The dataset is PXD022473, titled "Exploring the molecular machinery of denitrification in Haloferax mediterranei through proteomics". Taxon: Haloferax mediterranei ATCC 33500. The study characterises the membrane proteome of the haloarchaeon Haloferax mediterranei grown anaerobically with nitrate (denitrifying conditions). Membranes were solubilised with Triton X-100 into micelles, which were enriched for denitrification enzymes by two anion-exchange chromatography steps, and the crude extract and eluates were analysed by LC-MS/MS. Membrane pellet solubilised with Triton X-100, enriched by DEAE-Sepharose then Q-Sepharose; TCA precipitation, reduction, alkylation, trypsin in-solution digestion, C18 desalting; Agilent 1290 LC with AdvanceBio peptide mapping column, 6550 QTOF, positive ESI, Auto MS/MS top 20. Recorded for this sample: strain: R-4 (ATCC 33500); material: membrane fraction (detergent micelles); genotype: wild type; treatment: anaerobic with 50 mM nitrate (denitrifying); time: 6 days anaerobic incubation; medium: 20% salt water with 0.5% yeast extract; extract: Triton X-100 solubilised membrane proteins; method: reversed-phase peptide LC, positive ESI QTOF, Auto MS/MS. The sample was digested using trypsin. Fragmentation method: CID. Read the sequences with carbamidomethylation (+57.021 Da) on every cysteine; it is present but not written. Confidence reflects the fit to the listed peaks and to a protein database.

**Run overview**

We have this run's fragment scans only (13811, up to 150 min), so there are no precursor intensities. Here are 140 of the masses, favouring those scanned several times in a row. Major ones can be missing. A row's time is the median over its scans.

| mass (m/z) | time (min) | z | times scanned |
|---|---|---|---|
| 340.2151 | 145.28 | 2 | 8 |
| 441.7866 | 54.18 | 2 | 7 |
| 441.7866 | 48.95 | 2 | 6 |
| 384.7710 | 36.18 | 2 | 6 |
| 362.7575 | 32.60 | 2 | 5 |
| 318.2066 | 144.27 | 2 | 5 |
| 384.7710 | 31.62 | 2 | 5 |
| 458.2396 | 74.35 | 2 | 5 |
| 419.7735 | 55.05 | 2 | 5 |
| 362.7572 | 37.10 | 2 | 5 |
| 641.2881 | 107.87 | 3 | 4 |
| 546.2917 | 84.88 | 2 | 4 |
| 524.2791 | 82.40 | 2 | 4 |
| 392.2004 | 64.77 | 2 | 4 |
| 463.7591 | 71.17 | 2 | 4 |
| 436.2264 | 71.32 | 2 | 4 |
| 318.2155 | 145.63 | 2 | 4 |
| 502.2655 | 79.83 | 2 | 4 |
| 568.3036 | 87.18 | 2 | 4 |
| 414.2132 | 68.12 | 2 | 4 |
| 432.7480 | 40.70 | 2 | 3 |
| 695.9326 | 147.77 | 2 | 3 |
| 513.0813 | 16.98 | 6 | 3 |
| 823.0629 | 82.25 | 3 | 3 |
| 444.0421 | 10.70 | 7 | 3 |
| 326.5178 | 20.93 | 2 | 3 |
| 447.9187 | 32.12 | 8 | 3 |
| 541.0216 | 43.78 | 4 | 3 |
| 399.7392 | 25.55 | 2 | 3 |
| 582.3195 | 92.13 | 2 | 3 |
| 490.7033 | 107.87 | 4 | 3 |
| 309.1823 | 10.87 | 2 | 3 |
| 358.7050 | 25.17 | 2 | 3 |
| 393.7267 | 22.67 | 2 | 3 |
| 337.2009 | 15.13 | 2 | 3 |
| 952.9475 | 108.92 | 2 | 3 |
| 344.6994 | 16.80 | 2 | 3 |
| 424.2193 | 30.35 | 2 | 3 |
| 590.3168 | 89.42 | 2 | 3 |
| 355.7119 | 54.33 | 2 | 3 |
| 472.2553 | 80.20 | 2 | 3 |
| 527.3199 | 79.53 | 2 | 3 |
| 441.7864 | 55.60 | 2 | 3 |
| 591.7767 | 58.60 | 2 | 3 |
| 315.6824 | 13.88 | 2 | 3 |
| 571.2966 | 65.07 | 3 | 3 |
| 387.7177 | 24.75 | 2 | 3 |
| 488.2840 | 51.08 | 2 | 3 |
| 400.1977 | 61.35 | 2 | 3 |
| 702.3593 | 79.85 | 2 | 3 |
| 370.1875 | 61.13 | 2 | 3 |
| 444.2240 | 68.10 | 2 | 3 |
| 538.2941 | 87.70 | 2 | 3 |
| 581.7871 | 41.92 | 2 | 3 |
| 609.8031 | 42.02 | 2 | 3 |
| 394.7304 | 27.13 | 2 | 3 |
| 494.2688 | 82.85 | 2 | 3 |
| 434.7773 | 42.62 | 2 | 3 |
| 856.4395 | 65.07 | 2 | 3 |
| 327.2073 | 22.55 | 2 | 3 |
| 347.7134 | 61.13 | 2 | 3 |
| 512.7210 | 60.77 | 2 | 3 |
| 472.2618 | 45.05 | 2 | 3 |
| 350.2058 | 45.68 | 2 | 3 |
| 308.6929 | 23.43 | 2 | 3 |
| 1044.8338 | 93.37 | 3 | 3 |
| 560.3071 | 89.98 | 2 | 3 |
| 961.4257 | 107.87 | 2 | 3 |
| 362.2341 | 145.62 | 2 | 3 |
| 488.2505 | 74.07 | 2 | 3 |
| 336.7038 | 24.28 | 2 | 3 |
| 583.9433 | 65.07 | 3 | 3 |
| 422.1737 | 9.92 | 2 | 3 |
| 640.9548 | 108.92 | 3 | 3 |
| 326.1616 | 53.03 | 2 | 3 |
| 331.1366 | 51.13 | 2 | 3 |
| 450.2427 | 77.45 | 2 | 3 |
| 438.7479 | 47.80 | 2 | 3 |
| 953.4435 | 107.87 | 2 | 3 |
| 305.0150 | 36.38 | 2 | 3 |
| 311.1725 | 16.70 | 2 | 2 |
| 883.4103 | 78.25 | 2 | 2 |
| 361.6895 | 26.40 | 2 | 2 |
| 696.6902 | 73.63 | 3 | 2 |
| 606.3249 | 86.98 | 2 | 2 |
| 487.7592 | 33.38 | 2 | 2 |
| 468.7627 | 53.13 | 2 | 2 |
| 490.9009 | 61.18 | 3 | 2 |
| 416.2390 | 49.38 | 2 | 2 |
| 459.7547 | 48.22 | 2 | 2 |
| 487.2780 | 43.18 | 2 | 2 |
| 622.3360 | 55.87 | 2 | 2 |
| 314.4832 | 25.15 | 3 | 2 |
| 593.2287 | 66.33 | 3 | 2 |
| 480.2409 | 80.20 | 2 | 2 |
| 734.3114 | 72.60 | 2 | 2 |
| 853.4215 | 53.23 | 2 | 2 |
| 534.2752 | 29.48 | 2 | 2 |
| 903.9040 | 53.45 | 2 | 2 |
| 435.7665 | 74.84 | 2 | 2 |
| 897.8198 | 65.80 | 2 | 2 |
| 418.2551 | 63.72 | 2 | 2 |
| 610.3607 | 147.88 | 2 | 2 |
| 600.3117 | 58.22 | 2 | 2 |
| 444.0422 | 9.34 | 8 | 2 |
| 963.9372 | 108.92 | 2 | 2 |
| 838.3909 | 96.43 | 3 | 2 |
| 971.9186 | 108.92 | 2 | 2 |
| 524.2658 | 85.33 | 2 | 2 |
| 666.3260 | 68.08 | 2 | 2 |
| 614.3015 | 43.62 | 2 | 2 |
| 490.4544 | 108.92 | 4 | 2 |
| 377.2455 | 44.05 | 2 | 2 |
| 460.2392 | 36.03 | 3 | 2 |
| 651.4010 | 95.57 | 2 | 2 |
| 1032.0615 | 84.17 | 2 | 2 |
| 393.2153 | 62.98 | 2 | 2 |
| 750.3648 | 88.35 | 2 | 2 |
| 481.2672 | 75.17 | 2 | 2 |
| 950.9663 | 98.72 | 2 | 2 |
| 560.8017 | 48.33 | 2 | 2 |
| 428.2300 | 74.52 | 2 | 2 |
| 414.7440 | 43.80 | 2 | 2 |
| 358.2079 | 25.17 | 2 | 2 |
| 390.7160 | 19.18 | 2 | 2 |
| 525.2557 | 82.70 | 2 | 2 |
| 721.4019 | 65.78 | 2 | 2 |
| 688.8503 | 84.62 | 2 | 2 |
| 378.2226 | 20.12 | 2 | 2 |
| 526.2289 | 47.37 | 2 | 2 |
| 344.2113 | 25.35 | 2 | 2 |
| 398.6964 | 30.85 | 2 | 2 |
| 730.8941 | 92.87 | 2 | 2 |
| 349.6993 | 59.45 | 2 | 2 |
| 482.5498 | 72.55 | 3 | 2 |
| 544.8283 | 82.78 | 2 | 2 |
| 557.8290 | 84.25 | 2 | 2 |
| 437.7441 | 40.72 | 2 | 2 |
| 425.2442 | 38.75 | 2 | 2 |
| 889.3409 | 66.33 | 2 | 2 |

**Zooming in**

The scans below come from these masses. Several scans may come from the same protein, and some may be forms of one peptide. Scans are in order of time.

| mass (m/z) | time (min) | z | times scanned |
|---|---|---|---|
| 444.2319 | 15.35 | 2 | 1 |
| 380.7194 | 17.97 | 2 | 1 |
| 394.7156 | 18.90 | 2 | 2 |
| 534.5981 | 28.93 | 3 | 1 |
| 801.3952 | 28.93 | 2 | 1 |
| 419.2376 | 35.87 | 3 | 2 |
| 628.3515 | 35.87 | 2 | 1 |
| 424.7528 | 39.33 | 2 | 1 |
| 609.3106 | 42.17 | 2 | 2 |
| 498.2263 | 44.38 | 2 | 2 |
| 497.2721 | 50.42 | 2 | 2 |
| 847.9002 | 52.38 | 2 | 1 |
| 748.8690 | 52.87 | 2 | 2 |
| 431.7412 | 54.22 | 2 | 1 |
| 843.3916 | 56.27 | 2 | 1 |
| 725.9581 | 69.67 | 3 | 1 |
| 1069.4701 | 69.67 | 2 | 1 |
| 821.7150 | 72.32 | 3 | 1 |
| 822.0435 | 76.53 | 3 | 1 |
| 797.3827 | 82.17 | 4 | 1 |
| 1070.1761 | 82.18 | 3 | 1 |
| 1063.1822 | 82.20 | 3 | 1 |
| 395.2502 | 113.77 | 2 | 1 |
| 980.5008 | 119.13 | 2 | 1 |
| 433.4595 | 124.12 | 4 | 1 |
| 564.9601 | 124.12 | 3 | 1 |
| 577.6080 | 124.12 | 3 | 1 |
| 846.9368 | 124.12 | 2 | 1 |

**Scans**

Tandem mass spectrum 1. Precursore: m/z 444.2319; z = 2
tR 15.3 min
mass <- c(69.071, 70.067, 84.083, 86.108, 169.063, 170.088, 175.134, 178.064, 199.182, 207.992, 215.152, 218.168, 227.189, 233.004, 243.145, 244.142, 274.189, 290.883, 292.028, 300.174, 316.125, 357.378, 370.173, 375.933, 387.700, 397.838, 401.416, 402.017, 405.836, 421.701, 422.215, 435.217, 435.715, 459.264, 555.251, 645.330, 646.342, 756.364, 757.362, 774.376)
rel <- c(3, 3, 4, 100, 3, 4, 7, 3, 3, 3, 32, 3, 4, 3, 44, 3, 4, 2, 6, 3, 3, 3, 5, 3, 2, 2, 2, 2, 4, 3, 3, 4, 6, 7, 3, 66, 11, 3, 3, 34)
Interpretation: IEGENAVR
Confidence: 0.95
Interpreted peaks: 274.189 [y2+], 435.715 [p-NH3++], 459.264 [y4+], 645.330 [y6+], 756.364 [y7-H2O+], 757.362 [y7-NH3+], 774.376 [y7+]

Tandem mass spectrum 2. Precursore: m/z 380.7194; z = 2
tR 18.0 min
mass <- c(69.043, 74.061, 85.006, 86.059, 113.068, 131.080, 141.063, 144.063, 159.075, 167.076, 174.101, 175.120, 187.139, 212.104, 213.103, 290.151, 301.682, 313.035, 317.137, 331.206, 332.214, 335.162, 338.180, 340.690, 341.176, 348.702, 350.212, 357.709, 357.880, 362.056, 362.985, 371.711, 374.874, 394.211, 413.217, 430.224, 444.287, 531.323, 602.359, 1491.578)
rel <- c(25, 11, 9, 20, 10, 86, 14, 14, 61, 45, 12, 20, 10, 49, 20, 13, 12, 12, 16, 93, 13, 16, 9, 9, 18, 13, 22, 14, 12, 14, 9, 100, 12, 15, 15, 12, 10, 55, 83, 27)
Interpretation: GTASIGVR
Confidence: 0.99
Interpreted peaks: 131.080 [a2+], 141.063 [b2-H2O+], 159.075 [b2+], 175.120 [y1+], 212.104 [b3-H2O+], 301.682 [y6++], 317.137 [b4+], 331.206 [y3+], 371.711 [p-H2O++], 430.224 [b5+], 444.287 [y4+], 531.323 [y5+], 602.359 [y6+]

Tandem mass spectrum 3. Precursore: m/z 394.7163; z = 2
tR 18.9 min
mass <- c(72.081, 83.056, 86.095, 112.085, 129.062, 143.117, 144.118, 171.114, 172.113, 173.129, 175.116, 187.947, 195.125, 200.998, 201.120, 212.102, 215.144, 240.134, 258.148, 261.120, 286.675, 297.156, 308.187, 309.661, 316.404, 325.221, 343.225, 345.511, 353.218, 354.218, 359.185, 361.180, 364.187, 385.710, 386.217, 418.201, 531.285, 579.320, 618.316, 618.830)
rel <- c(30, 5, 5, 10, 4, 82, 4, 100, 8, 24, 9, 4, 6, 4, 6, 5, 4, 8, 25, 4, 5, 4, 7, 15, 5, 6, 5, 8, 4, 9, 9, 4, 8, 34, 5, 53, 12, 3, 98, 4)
Interpretation: AVSIGADR
Confidence: 0.99
Interpreted peaks: 72.081 [Imm-V], 86.095 [Imm-L/I], 112.085 [Imm-R-NH3], 143.117 [a2+], 171.114 [b2+], 173.129 [SI-CO internal], 175.116 [y1+], 201.120 [SI internal], 240.134 [b3-H2O+], 309.661 [y6++], 353.218 [b4-H2O+], 361.180 [y3+], 385.710 [p-H2O++], 418.201 [y4+], 531.285 [y5+], 618.316 [y6+]

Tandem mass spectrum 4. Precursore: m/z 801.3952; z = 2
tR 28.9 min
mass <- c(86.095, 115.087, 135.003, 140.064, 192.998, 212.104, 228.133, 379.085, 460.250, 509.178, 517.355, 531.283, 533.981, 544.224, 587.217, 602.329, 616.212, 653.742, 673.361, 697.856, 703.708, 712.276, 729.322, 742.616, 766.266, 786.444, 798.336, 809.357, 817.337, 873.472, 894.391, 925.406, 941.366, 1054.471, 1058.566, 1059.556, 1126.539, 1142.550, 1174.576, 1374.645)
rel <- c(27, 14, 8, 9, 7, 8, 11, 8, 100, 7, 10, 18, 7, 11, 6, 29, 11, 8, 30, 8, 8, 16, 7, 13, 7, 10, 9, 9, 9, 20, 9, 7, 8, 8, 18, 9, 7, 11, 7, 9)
Interpretation: INNSDNASIAAAPSTR
Confidence: 0.99
Interpreted peaks: 86.095 [Imm-L/I], 228.133 [b2+], 460.250 [y4+], 531.283 [y5+], 602.329 [y6+], 673.361 [y7+], 712.276 [b7-NH3+], 729.322 [b7+], 786.444 [y8+], 798.336 [b8-H2O+], 873.472 [y9+], 1054.471 [b11-NH3+], 1058.566 [y11+], 1142.550 [b12+], 1374.645 [y14+]

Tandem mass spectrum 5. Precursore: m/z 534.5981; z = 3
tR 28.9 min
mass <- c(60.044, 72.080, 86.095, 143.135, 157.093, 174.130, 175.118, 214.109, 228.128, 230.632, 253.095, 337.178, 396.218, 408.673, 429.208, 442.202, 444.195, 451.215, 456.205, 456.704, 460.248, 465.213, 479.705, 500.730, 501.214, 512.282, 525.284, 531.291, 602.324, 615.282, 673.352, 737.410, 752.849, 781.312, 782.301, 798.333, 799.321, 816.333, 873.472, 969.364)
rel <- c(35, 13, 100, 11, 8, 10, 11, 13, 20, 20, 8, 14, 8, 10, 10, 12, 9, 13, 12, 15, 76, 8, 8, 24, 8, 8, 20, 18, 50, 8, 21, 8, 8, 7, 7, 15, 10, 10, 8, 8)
Same neutral mass as scan 4, in a different charge state and at about the same time. The peaks in common include scan 4's y4+, y5+, y6+, y7+ and y9+.
Interpretation: INNSDNASIAAAPSTR
Confidence: 0.99
Interpreted peaks: 60.044 [Imm-S], 86.095 [Imm-L/I], 175.118 [y1+], 230.632 [y4++], 429.208 [b4+], 460.248 [y4+], 531.291 [y5+], 602.324 [y6+], 673.352 [y7+], 798.333 [b8-H2O+], 799.321 [b8-NH3+], 816.333 [b8+], 873.472 [y9+]

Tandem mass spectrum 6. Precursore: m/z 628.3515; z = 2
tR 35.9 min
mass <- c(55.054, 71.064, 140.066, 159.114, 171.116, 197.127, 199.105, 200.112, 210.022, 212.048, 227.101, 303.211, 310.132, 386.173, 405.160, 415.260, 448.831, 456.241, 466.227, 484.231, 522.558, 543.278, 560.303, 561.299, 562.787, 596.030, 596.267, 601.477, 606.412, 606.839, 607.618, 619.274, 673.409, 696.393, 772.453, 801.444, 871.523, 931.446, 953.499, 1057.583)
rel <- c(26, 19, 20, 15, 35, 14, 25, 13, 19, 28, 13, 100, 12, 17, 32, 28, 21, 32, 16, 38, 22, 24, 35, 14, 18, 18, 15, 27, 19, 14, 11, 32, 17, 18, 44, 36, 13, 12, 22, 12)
Interpretation: TPEGVVLAADKR
Confidence: 0.99
Interpreted peaks: 171.116 [a2+], 199.105 [b2+], 303.211 [y2+], 310.132 [b3-H2O+], 456.241 [a5+], 466.227 [b5-H2O+], 484.231 [b5+], 543.278 [y5-NH3+], 560.303 [y5+], 673.409 [y6+], 696.393 [b7+], 772.453 [y7+], 871.523 [y8+], 953.499 [b10+], 1057.583 [y10+]

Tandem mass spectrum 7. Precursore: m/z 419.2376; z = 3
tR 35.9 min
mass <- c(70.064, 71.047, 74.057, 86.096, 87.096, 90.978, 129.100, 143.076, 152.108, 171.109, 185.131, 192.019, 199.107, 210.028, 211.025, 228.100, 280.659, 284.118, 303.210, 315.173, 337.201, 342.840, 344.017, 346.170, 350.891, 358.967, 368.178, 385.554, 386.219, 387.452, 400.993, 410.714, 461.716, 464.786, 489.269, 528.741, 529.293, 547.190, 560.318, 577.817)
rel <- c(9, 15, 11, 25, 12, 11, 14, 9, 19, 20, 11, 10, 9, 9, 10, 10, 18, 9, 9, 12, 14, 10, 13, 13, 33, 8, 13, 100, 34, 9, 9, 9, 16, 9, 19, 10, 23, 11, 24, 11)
Interpretation: TPEGVVLAADKR
Confidence: 0.99
Interpreted peaks: 70.064 [Imm-P], 86.096 [Imm-L/I], 152.108 [y2++], 171.109 [a2+], 199.107 [b2+], 280.659 [y5++], 303.210 [y2+], 337.201 [y6++], 385.554 [y11+++], 464.786 [y9++], 489.269 [y4+], 529.293 [y10++], 560.318 [y5+], 577.817 [y11++]

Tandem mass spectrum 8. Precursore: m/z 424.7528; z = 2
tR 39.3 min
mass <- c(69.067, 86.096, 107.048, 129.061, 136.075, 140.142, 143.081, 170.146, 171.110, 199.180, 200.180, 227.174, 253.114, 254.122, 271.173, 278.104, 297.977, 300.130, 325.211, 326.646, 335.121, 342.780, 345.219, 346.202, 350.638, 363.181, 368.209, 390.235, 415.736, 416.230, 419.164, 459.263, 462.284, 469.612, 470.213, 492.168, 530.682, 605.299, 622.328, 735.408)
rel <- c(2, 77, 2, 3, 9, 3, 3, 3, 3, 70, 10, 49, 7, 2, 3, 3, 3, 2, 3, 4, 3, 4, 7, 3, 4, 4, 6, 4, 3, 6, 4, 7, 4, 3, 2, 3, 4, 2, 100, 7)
Interpretation: IIYNGLR
Confidence: 0.95
Interpreted peaks: 86.096 [Imm-L/I], 136.075 [Imm-Y], 171.110 [GL internal], 199.180 [a2+], 227.174 [b2+], 271.173 [y2-NH3+], 345.219 [y3+], 368.209 [y6++], 390.235 [b3+], 416.230 [p-NH3++], 459.263 [y4+], 605.299 [y5-NH3+], 622.328 [y5+], 735.408 [y6+]

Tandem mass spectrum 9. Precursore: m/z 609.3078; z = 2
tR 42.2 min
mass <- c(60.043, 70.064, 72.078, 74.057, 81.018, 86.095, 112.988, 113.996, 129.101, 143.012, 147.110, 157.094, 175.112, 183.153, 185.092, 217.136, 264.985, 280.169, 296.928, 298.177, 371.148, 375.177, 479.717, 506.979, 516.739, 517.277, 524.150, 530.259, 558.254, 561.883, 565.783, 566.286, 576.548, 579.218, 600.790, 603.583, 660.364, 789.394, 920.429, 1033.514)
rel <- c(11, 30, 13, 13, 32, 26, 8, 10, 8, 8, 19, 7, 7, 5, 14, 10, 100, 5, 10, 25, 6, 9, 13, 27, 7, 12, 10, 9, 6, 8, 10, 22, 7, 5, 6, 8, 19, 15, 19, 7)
Interpretation: SPLMEPTSVEK
Confidence: 0.99
Interpreted peaks: 60.043 [a1+], 70.064 [Imm-P], 72.078 [Imm-V], 86.095 [Imm-L/I], 129.101 [y1-H2O+], 147.110 [y1+], 157.094 [a2+], 185.092 [b2+], 280.169 [b3-H2O+], 298.177 [b3+], 530.259 [a5+], 558.254 [b5+], 565.783 [y10++], 600.790 [p-NH3++], 660.364 [y6+], 789.394 [y7+], 920.429 [y8+], 1033.514 [y9+]

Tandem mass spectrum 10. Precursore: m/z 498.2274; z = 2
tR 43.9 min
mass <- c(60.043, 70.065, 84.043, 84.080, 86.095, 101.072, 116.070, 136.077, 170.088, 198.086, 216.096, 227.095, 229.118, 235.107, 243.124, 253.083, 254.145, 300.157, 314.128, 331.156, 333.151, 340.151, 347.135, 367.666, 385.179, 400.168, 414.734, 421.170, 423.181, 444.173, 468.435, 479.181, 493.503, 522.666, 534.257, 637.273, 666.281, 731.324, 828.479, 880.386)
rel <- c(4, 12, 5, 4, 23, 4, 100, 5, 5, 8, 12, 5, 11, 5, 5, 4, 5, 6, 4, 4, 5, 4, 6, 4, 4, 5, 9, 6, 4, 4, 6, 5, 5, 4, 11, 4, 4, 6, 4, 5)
Interpretation: IDAYAMSQP
Confidence: 0.95
Interpreted peaks: 60.043 [Imm-S], 70.065 [Imm-P], 84.043 [Imm-Q-NH3], 86.095 [Imm-L/I], 101.072 [Imm-Q], 116.070 [y1+], 136.077 [Imm-Y], 198.086 [SQ-H2O internal], 216.096 [SQ internal], 229.118 [b2+], 235.107 [AY internal], 300.157 [b3+], 314.128 [y3-NH3+], 331.156 [y3+], 347.135 [MSQ internal], 421.170 [DAYA internal], 534.257 [b5+], 880.386 [b8+]

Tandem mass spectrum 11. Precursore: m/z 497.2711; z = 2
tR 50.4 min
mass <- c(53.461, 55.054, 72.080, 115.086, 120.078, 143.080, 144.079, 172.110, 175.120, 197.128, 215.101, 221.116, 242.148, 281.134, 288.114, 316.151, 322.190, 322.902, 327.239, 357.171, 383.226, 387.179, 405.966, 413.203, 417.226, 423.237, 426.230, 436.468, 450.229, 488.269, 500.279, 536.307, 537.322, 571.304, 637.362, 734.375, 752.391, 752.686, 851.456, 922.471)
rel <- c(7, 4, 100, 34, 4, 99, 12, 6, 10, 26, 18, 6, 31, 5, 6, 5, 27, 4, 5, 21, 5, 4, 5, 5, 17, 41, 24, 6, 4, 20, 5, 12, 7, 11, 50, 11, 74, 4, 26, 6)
Interpretation: AAVDTLTFR
Confidence: 0.99
Interpreted peaks: 72.080 [Imm-V], 115.086 [a2+], 120.078 [Imm-F], 143.080 [b2+], 175.120 [y1+], 215.101 [VD internal], 242.148 [b3+], 322.190 [y2+], 357.171 [b4+], 417.226 [y7-H2O++], 423.237 [y3+], 426.230 [y7++], 488.269 [p-H2O++], 536.307 [y4+], 571.304 [b6+], 637.362 [y5+], 734.375 [y6-H2O+], 752.391 [y6+], 851.456 [y7+]

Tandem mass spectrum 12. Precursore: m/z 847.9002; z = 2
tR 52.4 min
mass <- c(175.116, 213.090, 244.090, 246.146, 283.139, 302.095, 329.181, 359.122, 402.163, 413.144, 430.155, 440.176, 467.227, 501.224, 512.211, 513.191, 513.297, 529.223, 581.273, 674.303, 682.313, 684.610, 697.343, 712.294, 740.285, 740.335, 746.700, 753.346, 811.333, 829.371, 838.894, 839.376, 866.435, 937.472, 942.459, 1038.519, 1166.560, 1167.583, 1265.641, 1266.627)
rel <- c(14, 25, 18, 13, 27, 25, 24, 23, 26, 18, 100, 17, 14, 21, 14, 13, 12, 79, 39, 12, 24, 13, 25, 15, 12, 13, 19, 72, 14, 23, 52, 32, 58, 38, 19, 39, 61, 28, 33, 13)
Interpretation: DADGAVQTALATNYER
Confidence: 0.99
Interpreted peaks: 175.116 [y1+], 244.090 [ADG internal], 302.095 [b3+], 329.181 [VQT internal], 359.122 [b4+], 402.163 [a5+], 430.155 [b5+], 467.227 [y3+], 529.223 [b6+], 581.273 [y4+], 682.313 [y5+], 740.335 [b8-H2O+], 753.346 [y6+], 829.371 [b9+], 838.894 [p-H2O++], 839.376 [p-NH3++], 866.435 [y7+], 937.472 [y8+], 942.459 [b10+], 1038.519 [y9+], 1166.560 [y10+], 1265.641 [y11+]

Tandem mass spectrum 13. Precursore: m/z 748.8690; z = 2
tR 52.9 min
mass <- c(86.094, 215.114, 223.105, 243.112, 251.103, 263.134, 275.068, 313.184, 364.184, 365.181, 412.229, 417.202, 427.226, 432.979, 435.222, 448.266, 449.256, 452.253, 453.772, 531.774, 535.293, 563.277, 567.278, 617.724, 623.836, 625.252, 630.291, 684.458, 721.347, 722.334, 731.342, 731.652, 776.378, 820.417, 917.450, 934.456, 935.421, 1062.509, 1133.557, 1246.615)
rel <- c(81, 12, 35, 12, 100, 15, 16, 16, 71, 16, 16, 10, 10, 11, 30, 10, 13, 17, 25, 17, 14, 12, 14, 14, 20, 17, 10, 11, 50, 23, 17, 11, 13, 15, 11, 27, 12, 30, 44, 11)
Interpretation: SYIAQNVN[Deamidated]GTGPFK
Confidence: 0.80
Interpreted peaks: 86.094 [Imm-L/I], 223.105 [a2+], 251.103 [b2+], 313.184 [IAQ internal], 364.184 [b3+], 427.226 [IAQN internal], 435.222 [b4+], 563.277 [b5+], 567.278 [y11++], 623.836 [y12++], 721.347 [y7+], 776.378 [b7+], 820.417 [y8+], 917.450 [y9-NH3+], 934.456 [y9+], 1062.509 [y10+], 1133.557 [y11+], 1246.615 [y12+]

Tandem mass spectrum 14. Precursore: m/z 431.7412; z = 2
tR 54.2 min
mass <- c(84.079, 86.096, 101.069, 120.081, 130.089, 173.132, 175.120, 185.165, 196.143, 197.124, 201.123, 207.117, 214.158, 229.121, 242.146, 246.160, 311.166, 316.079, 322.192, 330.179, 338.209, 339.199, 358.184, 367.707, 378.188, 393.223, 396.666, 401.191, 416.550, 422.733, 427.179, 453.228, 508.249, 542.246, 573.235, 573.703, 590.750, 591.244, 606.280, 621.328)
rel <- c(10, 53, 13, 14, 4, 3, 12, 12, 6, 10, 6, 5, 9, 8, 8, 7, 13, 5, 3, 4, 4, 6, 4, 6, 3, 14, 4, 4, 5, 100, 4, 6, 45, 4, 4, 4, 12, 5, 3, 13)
Interpretation: QLIDFAR
Confidence: 0.99
Interpreted peaks: 86.096 [Imm-L/I], 101.069 [a1+], 120.081 [Imm-F], 175.120 [y1+], 214.158 [a2+], 242.146 [b2+], 246.160 [y2+], 311.166 [y5++], 338.209 [b3-NH3+], 367.707 [y6++], 393.223 [y3+], 422.733 [p-H2O++], 453.228 [b4-NH3+], 508.249 [y4+], 621.328 [y5+]

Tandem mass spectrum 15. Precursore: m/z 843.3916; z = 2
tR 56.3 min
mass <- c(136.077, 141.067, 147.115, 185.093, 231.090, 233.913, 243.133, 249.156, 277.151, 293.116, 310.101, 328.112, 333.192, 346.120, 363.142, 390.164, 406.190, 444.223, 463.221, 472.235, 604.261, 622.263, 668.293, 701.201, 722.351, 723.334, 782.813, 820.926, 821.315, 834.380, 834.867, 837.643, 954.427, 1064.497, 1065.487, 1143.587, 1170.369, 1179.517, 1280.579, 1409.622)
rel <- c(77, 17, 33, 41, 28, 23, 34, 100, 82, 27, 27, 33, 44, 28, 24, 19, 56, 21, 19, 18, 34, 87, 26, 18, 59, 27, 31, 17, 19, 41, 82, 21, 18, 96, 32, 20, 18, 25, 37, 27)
Interpretation: LYETDPSGTPYEWK
Confidence: 0.90
Interpreted peaks: 136.077 [Imm-Y], 147.115 [y1+], 185.093 [PS internal], 249.156 [a2+], 277.151 [b2+], 333.192 [y2+], 390.164 [PYE internal], 406.190 [b3+], 444.223 [y3-H2O+], 604.261 [b5-H2O+], 622.263 [b5+], 722.351 [y5+], 834.380 [p-H2O++], 834.867 [p-NH3++], 1064.497 [y9+], 1179.517 [y10+], 1280.579 [y11+], 1409.622 [y12+]

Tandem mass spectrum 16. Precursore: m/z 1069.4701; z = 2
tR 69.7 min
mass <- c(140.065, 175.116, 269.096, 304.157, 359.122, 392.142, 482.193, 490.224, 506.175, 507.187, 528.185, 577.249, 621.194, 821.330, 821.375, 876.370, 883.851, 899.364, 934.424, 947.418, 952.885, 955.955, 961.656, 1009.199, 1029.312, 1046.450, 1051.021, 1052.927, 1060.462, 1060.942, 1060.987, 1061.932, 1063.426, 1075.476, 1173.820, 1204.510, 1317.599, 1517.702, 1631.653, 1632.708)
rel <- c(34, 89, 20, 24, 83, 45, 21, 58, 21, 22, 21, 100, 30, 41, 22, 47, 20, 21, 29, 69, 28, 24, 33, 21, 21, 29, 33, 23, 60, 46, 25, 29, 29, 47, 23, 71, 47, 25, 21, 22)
Interpretation: NDEFDSLLEQAGNQSGEER
Confidence: 0.90
Interpreted peaks: 175.116 [y1+], 304.157 [y2+], 359.122 [b3+], 392.142 [DEF internal], 490.224 [y4+], 577.249 [y5+], 821.330 [b7+], 876.370 [y8+], 934.424 [b8+], 947.418 [y9+], 1046.450 [b9-NH3+], 1060.462 [p-H2O++], 1060.942 [p-NH3++], 1075.476 [y10+], 1204.510 [y11+], 1317.599 [y12+], 1517.702 [y14+], 1631.653 [b15-NH3+]

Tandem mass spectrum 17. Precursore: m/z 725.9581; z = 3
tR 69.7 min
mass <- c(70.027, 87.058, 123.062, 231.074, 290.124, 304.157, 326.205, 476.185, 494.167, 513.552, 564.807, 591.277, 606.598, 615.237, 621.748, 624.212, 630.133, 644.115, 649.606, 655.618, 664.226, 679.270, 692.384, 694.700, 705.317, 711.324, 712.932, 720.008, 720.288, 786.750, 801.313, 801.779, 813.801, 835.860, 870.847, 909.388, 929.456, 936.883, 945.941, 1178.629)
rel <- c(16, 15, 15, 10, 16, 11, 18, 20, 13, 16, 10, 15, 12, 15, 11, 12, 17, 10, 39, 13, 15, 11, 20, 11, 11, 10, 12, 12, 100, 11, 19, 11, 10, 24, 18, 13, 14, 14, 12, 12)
Interpretation: NDEFDSLLEQAGNQSGEER with a calcium ion in place of two protons (+37.947 Da); the site is not settled
Confidence: 0.35
Interpreted peaks: 304.157 [y2+], 606.598 [y16+++], 621.748 [y11++], 649.606 [y17+++], 705.317 [y6+], 720.288 [p-NH3+++], 835.860 [y15++], 909.388 [y16++]

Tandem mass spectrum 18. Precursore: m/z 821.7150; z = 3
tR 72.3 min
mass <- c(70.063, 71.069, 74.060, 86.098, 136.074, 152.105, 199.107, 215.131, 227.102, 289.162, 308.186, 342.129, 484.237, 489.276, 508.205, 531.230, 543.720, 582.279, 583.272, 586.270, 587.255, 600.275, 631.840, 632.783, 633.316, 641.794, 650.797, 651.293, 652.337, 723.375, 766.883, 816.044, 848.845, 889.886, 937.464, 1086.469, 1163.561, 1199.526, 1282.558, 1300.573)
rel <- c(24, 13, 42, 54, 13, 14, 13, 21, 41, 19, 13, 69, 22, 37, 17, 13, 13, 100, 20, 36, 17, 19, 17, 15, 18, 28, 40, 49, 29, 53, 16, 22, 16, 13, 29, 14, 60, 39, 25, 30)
Interpretation: EGVTFHNGDELTPEDVAYSINR
Confidence: 0.90
Interpreted peaks: 70.063 [Imm-P], 74.060 [Imm-T], 86.098 [Imm-L/I], 136.074 [Imm-Y], 199.107 [TP internal], 227.102 [PE internal], 289.162 [y2+], 342.129 [PED internal], 489.276 [y4+], 543.720 [b10++], 582.279 [y10++], 600.275 [b11++], 641.794 [b12-H2O++], 650.797 [b12++], 651.293 [b12++ 13C], 652.337 [y5+], 723.375 [y6+], 816.044 [p-NH3+++], 937.464 [y8+], 1086.469 [b10+], 1163.561 [y10+], 1199.526 [b11+], 1282.558 [b12-H2O+], 1300.573 [b12+]

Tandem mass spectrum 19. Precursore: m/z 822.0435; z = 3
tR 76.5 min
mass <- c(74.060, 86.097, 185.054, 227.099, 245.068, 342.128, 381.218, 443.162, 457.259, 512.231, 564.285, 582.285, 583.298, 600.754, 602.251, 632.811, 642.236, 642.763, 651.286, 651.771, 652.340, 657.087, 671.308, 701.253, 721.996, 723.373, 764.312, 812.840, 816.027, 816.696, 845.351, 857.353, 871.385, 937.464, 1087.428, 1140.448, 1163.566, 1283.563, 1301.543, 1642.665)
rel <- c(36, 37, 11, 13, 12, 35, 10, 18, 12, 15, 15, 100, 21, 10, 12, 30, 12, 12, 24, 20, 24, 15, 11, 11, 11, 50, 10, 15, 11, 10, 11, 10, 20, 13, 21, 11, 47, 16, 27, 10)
Compared with scan 18, this peptide measures about 0.99 Da heavier. Recurring here: scan 18's y5+, y6+, y8+, y10+ and y10++. Moved by the same mass, divided by the ion's charge: that scan's b11++ to 600.754, b12+ to 1301.543, b12++ to 651.286.
Interpretation: EGVTFHN[Deamidated]GDELTPEDVAYSINR
Confidence: 0.80
Interpreted peaks: 74.060 [Imm-T], 86.097 [Imm-L/I], 227.099 [PE internal], 342.128 [PED internal], 512.231 [PEDVA internal], 582.285 [y10++], 600.754 [b11++], 632.811 [y11++], 642.763 [b12-NH3++], 651.286 [b12++], 652.340 [y5+], 671.308 [b6+], 723.373 [y6+], 812.840 [b15-H2O++], 816.027 [p-H2O+++], 871.385 [b16++], 937.464 [y8+], 1087.428 [b10+], 1163.566 [y10+], 1283.563 [b12-H2O+], 1301.543 [b12+], 1642.665 [b15+]

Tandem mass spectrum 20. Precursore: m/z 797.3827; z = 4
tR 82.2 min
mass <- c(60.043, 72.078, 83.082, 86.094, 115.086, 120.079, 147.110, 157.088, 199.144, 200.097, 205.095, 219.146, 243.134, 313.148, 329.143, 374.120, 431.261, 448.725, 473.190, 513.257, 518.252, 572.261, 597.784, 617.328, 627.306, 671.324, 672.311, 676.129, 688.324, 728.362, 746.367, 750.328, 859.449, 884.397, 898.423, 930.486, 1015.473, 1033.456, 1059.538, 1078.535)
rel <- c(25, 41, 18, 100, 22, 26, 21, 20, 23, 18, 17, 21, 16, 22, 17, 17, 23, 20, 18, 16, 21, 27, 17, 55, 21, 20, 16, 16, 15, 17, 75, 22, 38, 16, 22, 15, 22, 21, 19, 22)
Interpretation: VVDEEVGFASPQSDQLAGVAGAEAIEGENAVK
Confidence: 0.90
Interpreted peaks: 86.094 [Imm-L/I], 120.079 [Imm-F], 147.110 [y1+], 199.144 [b2+], 205.095 [GF internal], 243.134 [IE internal], 313.148 [SPQ internal], 329.143 [AGAE internal], 374.120 [DEE internal], 431.261 [y4+], 473.190 [VDEE internal], 572.261 [b5+], 617.328 [y6+], 671.324 [b6+], 728.362 [y7-H2O+], 746.367 [y7+], 859.449 [y8+], 930.486 [y9+], 1015.473 [b10-H2O+], 1059.538 [y10+]

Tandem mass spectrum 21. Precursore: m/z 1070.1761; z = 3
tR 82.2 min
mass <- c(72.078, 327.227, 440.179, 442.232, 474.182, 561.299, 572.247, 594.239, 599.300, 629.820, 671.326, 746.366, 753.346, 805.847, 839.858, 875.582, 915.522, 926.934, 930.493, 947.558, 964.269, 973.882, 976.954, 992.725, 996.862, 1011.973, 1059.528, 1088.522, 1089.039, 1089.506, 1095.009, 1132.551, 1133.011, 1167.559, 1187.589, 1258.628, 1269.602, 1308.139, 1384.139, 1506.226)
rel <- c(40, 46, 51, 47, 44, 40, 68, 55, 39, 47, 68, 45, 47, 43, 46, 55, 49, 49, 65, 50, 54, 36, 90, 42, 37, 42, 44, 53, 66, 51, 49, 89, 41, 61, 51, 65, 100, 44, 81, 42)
Interpretation: VVDEEVGFASPQSDQLAGVAGAEAIEGENAVK plus a sodium ion in place of a proton (+21.982 Da), site not determined
Confidence: 0.40
Interpreted peaks: 72.078 [Imm-V], 572.247 [b5+], 629.820 [y13++], 671.326 [b6+], 746.366 [y7+], 930.493 [y9+], 1059.528 [y10+], 1088.522 [y22++], 1167.559 [y24++], 1187.589 [y12+], 1258.628 [y13+], 1269.602 [y26++]

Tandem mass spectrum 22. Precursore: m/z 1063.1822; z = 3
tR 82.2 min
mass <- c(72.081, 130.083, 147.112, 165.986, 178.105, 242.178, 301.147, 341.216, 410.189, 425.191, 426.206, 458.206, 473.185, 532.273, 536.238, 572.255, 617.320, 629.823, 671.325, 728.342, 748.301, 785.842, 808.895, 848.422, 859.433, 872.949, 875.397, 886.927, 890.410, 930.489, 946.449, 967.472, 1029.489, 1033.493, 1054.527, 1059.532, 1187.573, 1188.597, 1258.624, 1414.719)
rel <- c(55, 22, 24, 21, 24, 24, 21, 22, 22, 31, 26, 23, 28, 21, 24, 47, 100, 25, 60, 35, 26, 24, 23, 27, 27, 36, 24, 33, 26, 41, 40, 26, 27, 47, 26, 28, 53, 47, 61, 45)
Interpretation: VVDEEVGFASPQSDQLAGVAGAEAIEGENAVK at M+1
Confidence: 0.85
Interpreted peaks: 72.081 [Imm-V], 147.112 [y1+], 341.216 [LAGV internal], 473.185 [VDEE internal], 572.255 [b5+], 617.320 [y6+], 629.823 [y13++], 671.325 [b6+], 728.342 [b7+], 930.489 [y9+], 946.449 [b9+], 1033.493 [b10+], 1059.532 [y10+], 1187.573 [y12+], 1258.624 [y13+], 1414.719 [y15+]

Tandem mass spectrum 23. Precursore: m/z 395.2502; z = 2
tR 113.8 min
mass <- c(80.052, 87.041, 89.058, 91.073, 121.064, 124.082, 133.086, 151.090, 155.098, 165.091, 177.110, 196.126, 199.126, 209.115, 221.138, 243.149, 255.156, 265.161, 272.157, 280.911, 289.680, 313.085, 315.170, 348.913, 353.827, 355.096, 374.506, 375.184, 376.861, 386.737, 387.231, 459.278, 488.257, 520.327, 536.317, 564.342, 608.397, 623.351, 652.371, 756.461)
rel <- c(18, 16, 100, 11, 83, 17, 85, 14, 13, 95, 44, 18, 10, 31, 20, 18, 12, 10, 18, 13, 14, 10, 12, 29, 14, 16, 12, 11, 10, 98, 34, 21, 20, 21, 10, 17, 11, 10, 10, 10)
Interpretation: not identified

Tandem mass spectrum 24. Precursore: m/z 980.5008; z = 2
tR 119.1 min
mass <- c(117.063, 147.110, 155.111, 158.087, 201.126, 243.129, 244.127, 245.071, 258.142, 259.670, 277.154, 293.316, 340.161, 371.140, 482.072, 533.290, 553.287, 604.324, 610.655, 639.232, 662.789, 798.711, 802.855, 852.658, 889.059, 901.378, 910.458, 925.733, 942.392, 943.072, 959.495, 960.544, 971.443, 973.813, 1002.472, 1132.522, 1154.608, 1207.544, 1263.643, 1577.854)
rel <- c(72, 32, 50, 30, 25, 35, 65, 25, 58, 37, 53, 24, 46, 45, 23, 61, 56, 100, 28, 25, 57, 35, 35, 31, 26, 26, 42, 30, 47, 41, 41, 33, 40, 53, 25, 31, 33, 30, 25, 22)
Interpretation: [Gln->pyro-Glu]-QRDFGSLVDELLAGSIEK
Confidence: 0.60
Interpreted peaks: 147.110 [y1+], 258.142 [y2-H2O+], 533.290 [y5+], 604.324 [y6+], 1577.854 [y15+]

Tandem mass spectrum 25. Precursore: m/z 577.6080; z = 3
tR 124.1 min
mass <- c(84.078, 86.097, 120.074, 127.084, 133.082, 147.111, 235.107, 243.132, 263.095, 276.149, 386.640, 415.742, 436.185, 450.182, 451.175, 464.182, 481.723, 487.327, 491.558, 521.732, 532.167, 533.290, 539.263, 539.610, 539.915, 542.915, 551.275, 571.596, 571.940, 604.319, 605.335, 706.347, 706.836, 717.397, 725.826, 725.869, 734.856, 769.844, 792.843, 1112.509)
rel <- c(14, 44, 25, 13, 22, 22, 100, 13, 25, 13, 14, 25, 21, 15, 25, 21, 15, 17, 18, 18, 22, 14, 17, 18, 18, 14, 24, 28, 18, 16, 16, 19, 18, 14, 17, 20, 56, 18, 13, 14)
Interpretation: DFGSLVDELLAGSIEK with a calcium ion in place of two protons (+37.947 Da) (unlocalised)
Confidence: 0.40
Interpreted peaks: 86.097 [Imm-L/I], 147.111 [y1+], 235.107 [a2+], 243.132 [EL internal], 263.095 [b2+], 276.149 [y2+], 415.742 [y8++], 533.290 [y5+], 539.263 [y15+++], 571.596 [p-H2O+++], 571.940 [p-NH3+++], 604.319 [y6+], 706.347 [y13++], 717.397 [y7+], 725.869 [y14-H2O++], 734.856 [y14++], 1112.509 [y10+]

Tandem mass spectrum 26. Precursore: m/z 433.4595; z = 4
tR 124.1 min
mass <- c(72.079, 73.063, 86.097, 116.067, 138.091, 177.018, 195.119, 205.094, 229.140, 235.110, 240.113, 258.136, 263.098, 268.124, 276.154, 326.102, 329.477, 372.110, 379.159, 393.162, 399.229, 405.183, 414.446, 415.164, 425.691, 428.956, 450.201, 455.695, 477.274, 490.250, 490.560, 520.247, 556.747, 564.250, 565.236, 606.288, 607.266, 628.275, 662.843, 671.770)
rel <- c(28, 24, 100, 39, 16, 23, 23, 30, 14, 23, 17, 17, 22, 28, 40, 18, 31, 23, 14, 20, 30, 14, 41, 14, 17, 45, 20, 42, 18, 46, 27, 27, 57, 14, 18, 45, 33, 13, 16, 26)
Interpretation: not identified

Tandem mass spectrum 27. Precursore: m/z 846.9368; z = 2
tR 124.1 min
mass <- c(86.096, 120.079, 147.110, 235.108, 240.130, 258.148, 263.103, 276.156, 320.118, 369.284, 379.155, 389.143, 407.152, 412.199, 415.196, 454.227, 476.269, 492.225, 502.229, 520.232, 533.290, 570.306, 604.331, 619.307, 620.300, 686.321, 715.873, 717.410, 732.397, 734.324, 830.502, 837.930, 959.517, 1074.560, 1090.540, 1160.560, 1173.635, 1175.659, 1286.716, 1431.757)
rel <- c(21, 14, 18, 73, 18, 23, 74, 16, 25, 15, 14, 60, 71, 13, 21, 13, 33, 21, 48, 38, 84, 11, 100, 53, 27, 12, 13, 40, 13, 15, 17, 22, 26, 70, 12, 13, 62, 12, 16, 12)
Interpretation: DFGSLVDELLAGSIEK
Confidence: 0.99
Interpreted peaks: 86.096 [Imm-L/I], 120.079 [Imm-F], 147.110 [y1+], 235.108 [a2+], 258.148 [y2-H2O+], 263.103 [b2+], 276.156 [y2+], 320.118 [b3+], 389.143 [b4-H2O+], 407.152 [b4+], 476.269 [y4+], 502.229 [b5-H2O+], 520.232 [b5+], 533.290 [y5+], 604.331 [y6+], 619.307 [b6+], 715.873 [y14++], 717.410 [y7+], 734.324 [b7+], 830.502 [y8+], 837.930 [p-H2O++], 959.517 [y9+], 1074.560 [y10+], 1160.560 [b11+], 1173.635 [y11+], 1286.716 [y12+]

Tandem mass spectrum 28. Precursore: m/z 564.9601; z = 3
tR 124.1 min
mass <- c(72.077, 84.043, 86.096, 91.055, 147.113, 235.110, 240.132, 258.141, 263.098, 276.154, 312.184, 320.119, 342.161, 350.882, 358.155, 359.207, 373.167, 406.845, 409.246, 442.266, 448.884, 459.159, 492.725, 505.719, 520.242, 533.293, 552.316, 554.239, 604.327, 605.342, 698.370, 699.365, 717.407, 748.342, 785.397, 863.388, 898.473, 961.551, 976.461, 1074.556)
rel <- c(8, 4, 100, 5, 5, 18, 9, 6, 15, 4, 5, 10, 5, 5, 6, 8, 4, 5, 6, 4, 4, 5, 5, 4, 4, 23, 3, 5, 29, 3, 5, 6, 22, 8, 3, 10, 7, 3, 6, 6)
The same neutral mass as scan 27, at another charge and at about the same time. The peaks in common include scan 27's b3+, b5+, y1+, y2+, y5+, y6+, y7+ and y10+.
Interpretation: DFGSLVDELLAGSIEK
Confidence: 0.99
Interpreted peaks: 84.043 [Imm-E-H2O], 86.096 [Imm-L/I], 147.113 [y1+], 235.110 [a2+], 258.141 [y2-H2O+], 263.098 [b2+], 276.154 [y2+], 320.119 [b3+], 359.207 [y7++], 520.242 [b5+], 533.293 [y5+], 604.327 [y6+], 717.407 [y7+], 863.388 [b8+], 976.461 [b9+], 1074.556 [y10+]

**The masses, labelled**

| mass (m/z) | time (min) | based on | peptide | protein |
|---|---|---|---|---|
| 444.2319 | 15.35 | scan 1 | IEGENAVR | dppA |
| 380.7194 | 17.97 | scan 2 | GTASIGVR | psmA |
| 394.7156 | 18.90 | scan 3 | AVSIGADR | psmA |
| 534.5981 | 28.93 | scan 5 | INNSDNASIAAAPSTR | dppA |
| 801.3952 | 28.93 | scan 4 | INNSDNASIAAAPSTR | dppA |
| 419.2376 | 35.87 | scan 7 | TPEGVVLAADKR | psmA |
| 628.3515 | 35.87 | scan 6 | TPEGVVLAADKR | psmA |
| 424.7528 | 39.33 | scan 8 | IIYNGLR | dppA |
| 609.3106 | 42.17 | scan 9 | SPLMEPTSVEK | psmA |
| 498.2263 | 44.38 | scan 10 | IDAYAMSQP | dppA |
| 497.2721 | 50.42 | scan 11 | AAVDTLTFR | dppA |
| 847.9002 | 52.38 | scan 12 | DADGAVQTALATNYER | dppA |
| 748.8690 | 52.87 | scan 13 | SYIAQNVN[Deamidated]GTGPFK (uncertain) | dppA, if the peptide is right |
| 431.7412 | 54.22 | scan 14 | QLIDFAR | psmA |
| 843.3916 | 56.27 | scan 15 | LYETDPSGTPYEWK | psmA |
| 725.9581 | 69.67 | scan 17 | NDEFDSLLEQAGNQSGEER plus a calcium ion in place of two protons (+37.947 Da), site not determined (only a guess) | dppA, if the peptide is right |
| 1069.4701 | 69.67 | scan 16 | NDEFDSLLEQAGNQSGEER | dppA |
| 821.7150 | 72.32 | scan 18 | EGVTFHNGDELTPEDVAYSINR | dppA |
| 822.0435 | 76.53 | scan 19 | EGVTFHN[Deamidated]GDELTPEDVAYSINR (uncertain) | dppA, if the peptide is right |
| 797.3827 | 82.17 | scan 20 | VVDEEVGFASPQSDQLAGVAGAEAIEGENAVK | dppA |
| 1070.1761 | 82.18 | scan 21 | VVDEEVGFASPQSDQLAGVAGAEAIEGENAVK and a sodium ion in place of a proton (+21.982 Da), position not fixed by the fragments (only a guess) | dppA, if the peptide is right |
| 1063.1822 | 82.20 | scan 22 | VVDEEVGFASPQSDQLAGVAGAEAIEGENAVK at M+1 | dppA |
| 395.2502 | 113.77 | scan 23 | no label | - |
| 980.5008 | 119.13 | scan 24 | [Gln->pyro-Glu]-QRDFGSLVDELLAGSIEK (uncertain) | dppA, if the peptide is right |
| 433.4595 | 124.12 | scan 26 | no label | - |
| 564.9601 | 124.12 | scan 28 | DFGSLVDELLAGSIEK | dppA |
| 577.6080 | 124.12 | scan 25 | DFGSLVDELLAGSIEK and a calcium ion in place of two protons (+37.947 Da), position not fixed by the fragments (only a guess) | dppA, if the peptide is right |
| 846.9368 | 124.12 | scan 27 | DFGSLVDELLAGSIEK | dppA |

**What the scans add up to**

- Scans 1, 4, 5, 8, 10, 11, 12, 16, 18, 20, 22, 27 and 28: 10 peptides of ABC-type dipeptide/oligopeptide/nickel transport system, substrate binding protein (dppA, I3R7C1). These scans cover residues 100-123, 128-181, 249-257, 288-310, 422-437, 472-490 and 533-541 of its 541 residues. Scans 13, 17, 19, 21, 24 and 25 may belong here too.
- Scans 2, 3, 6, 7, 9, 14 and 15: 6 peptides of Proteasome subunit alpha (psmA, I3R3K5). These scans cover residues 36-55, 58-68, 89-95 and 150-171 of its 252 residues.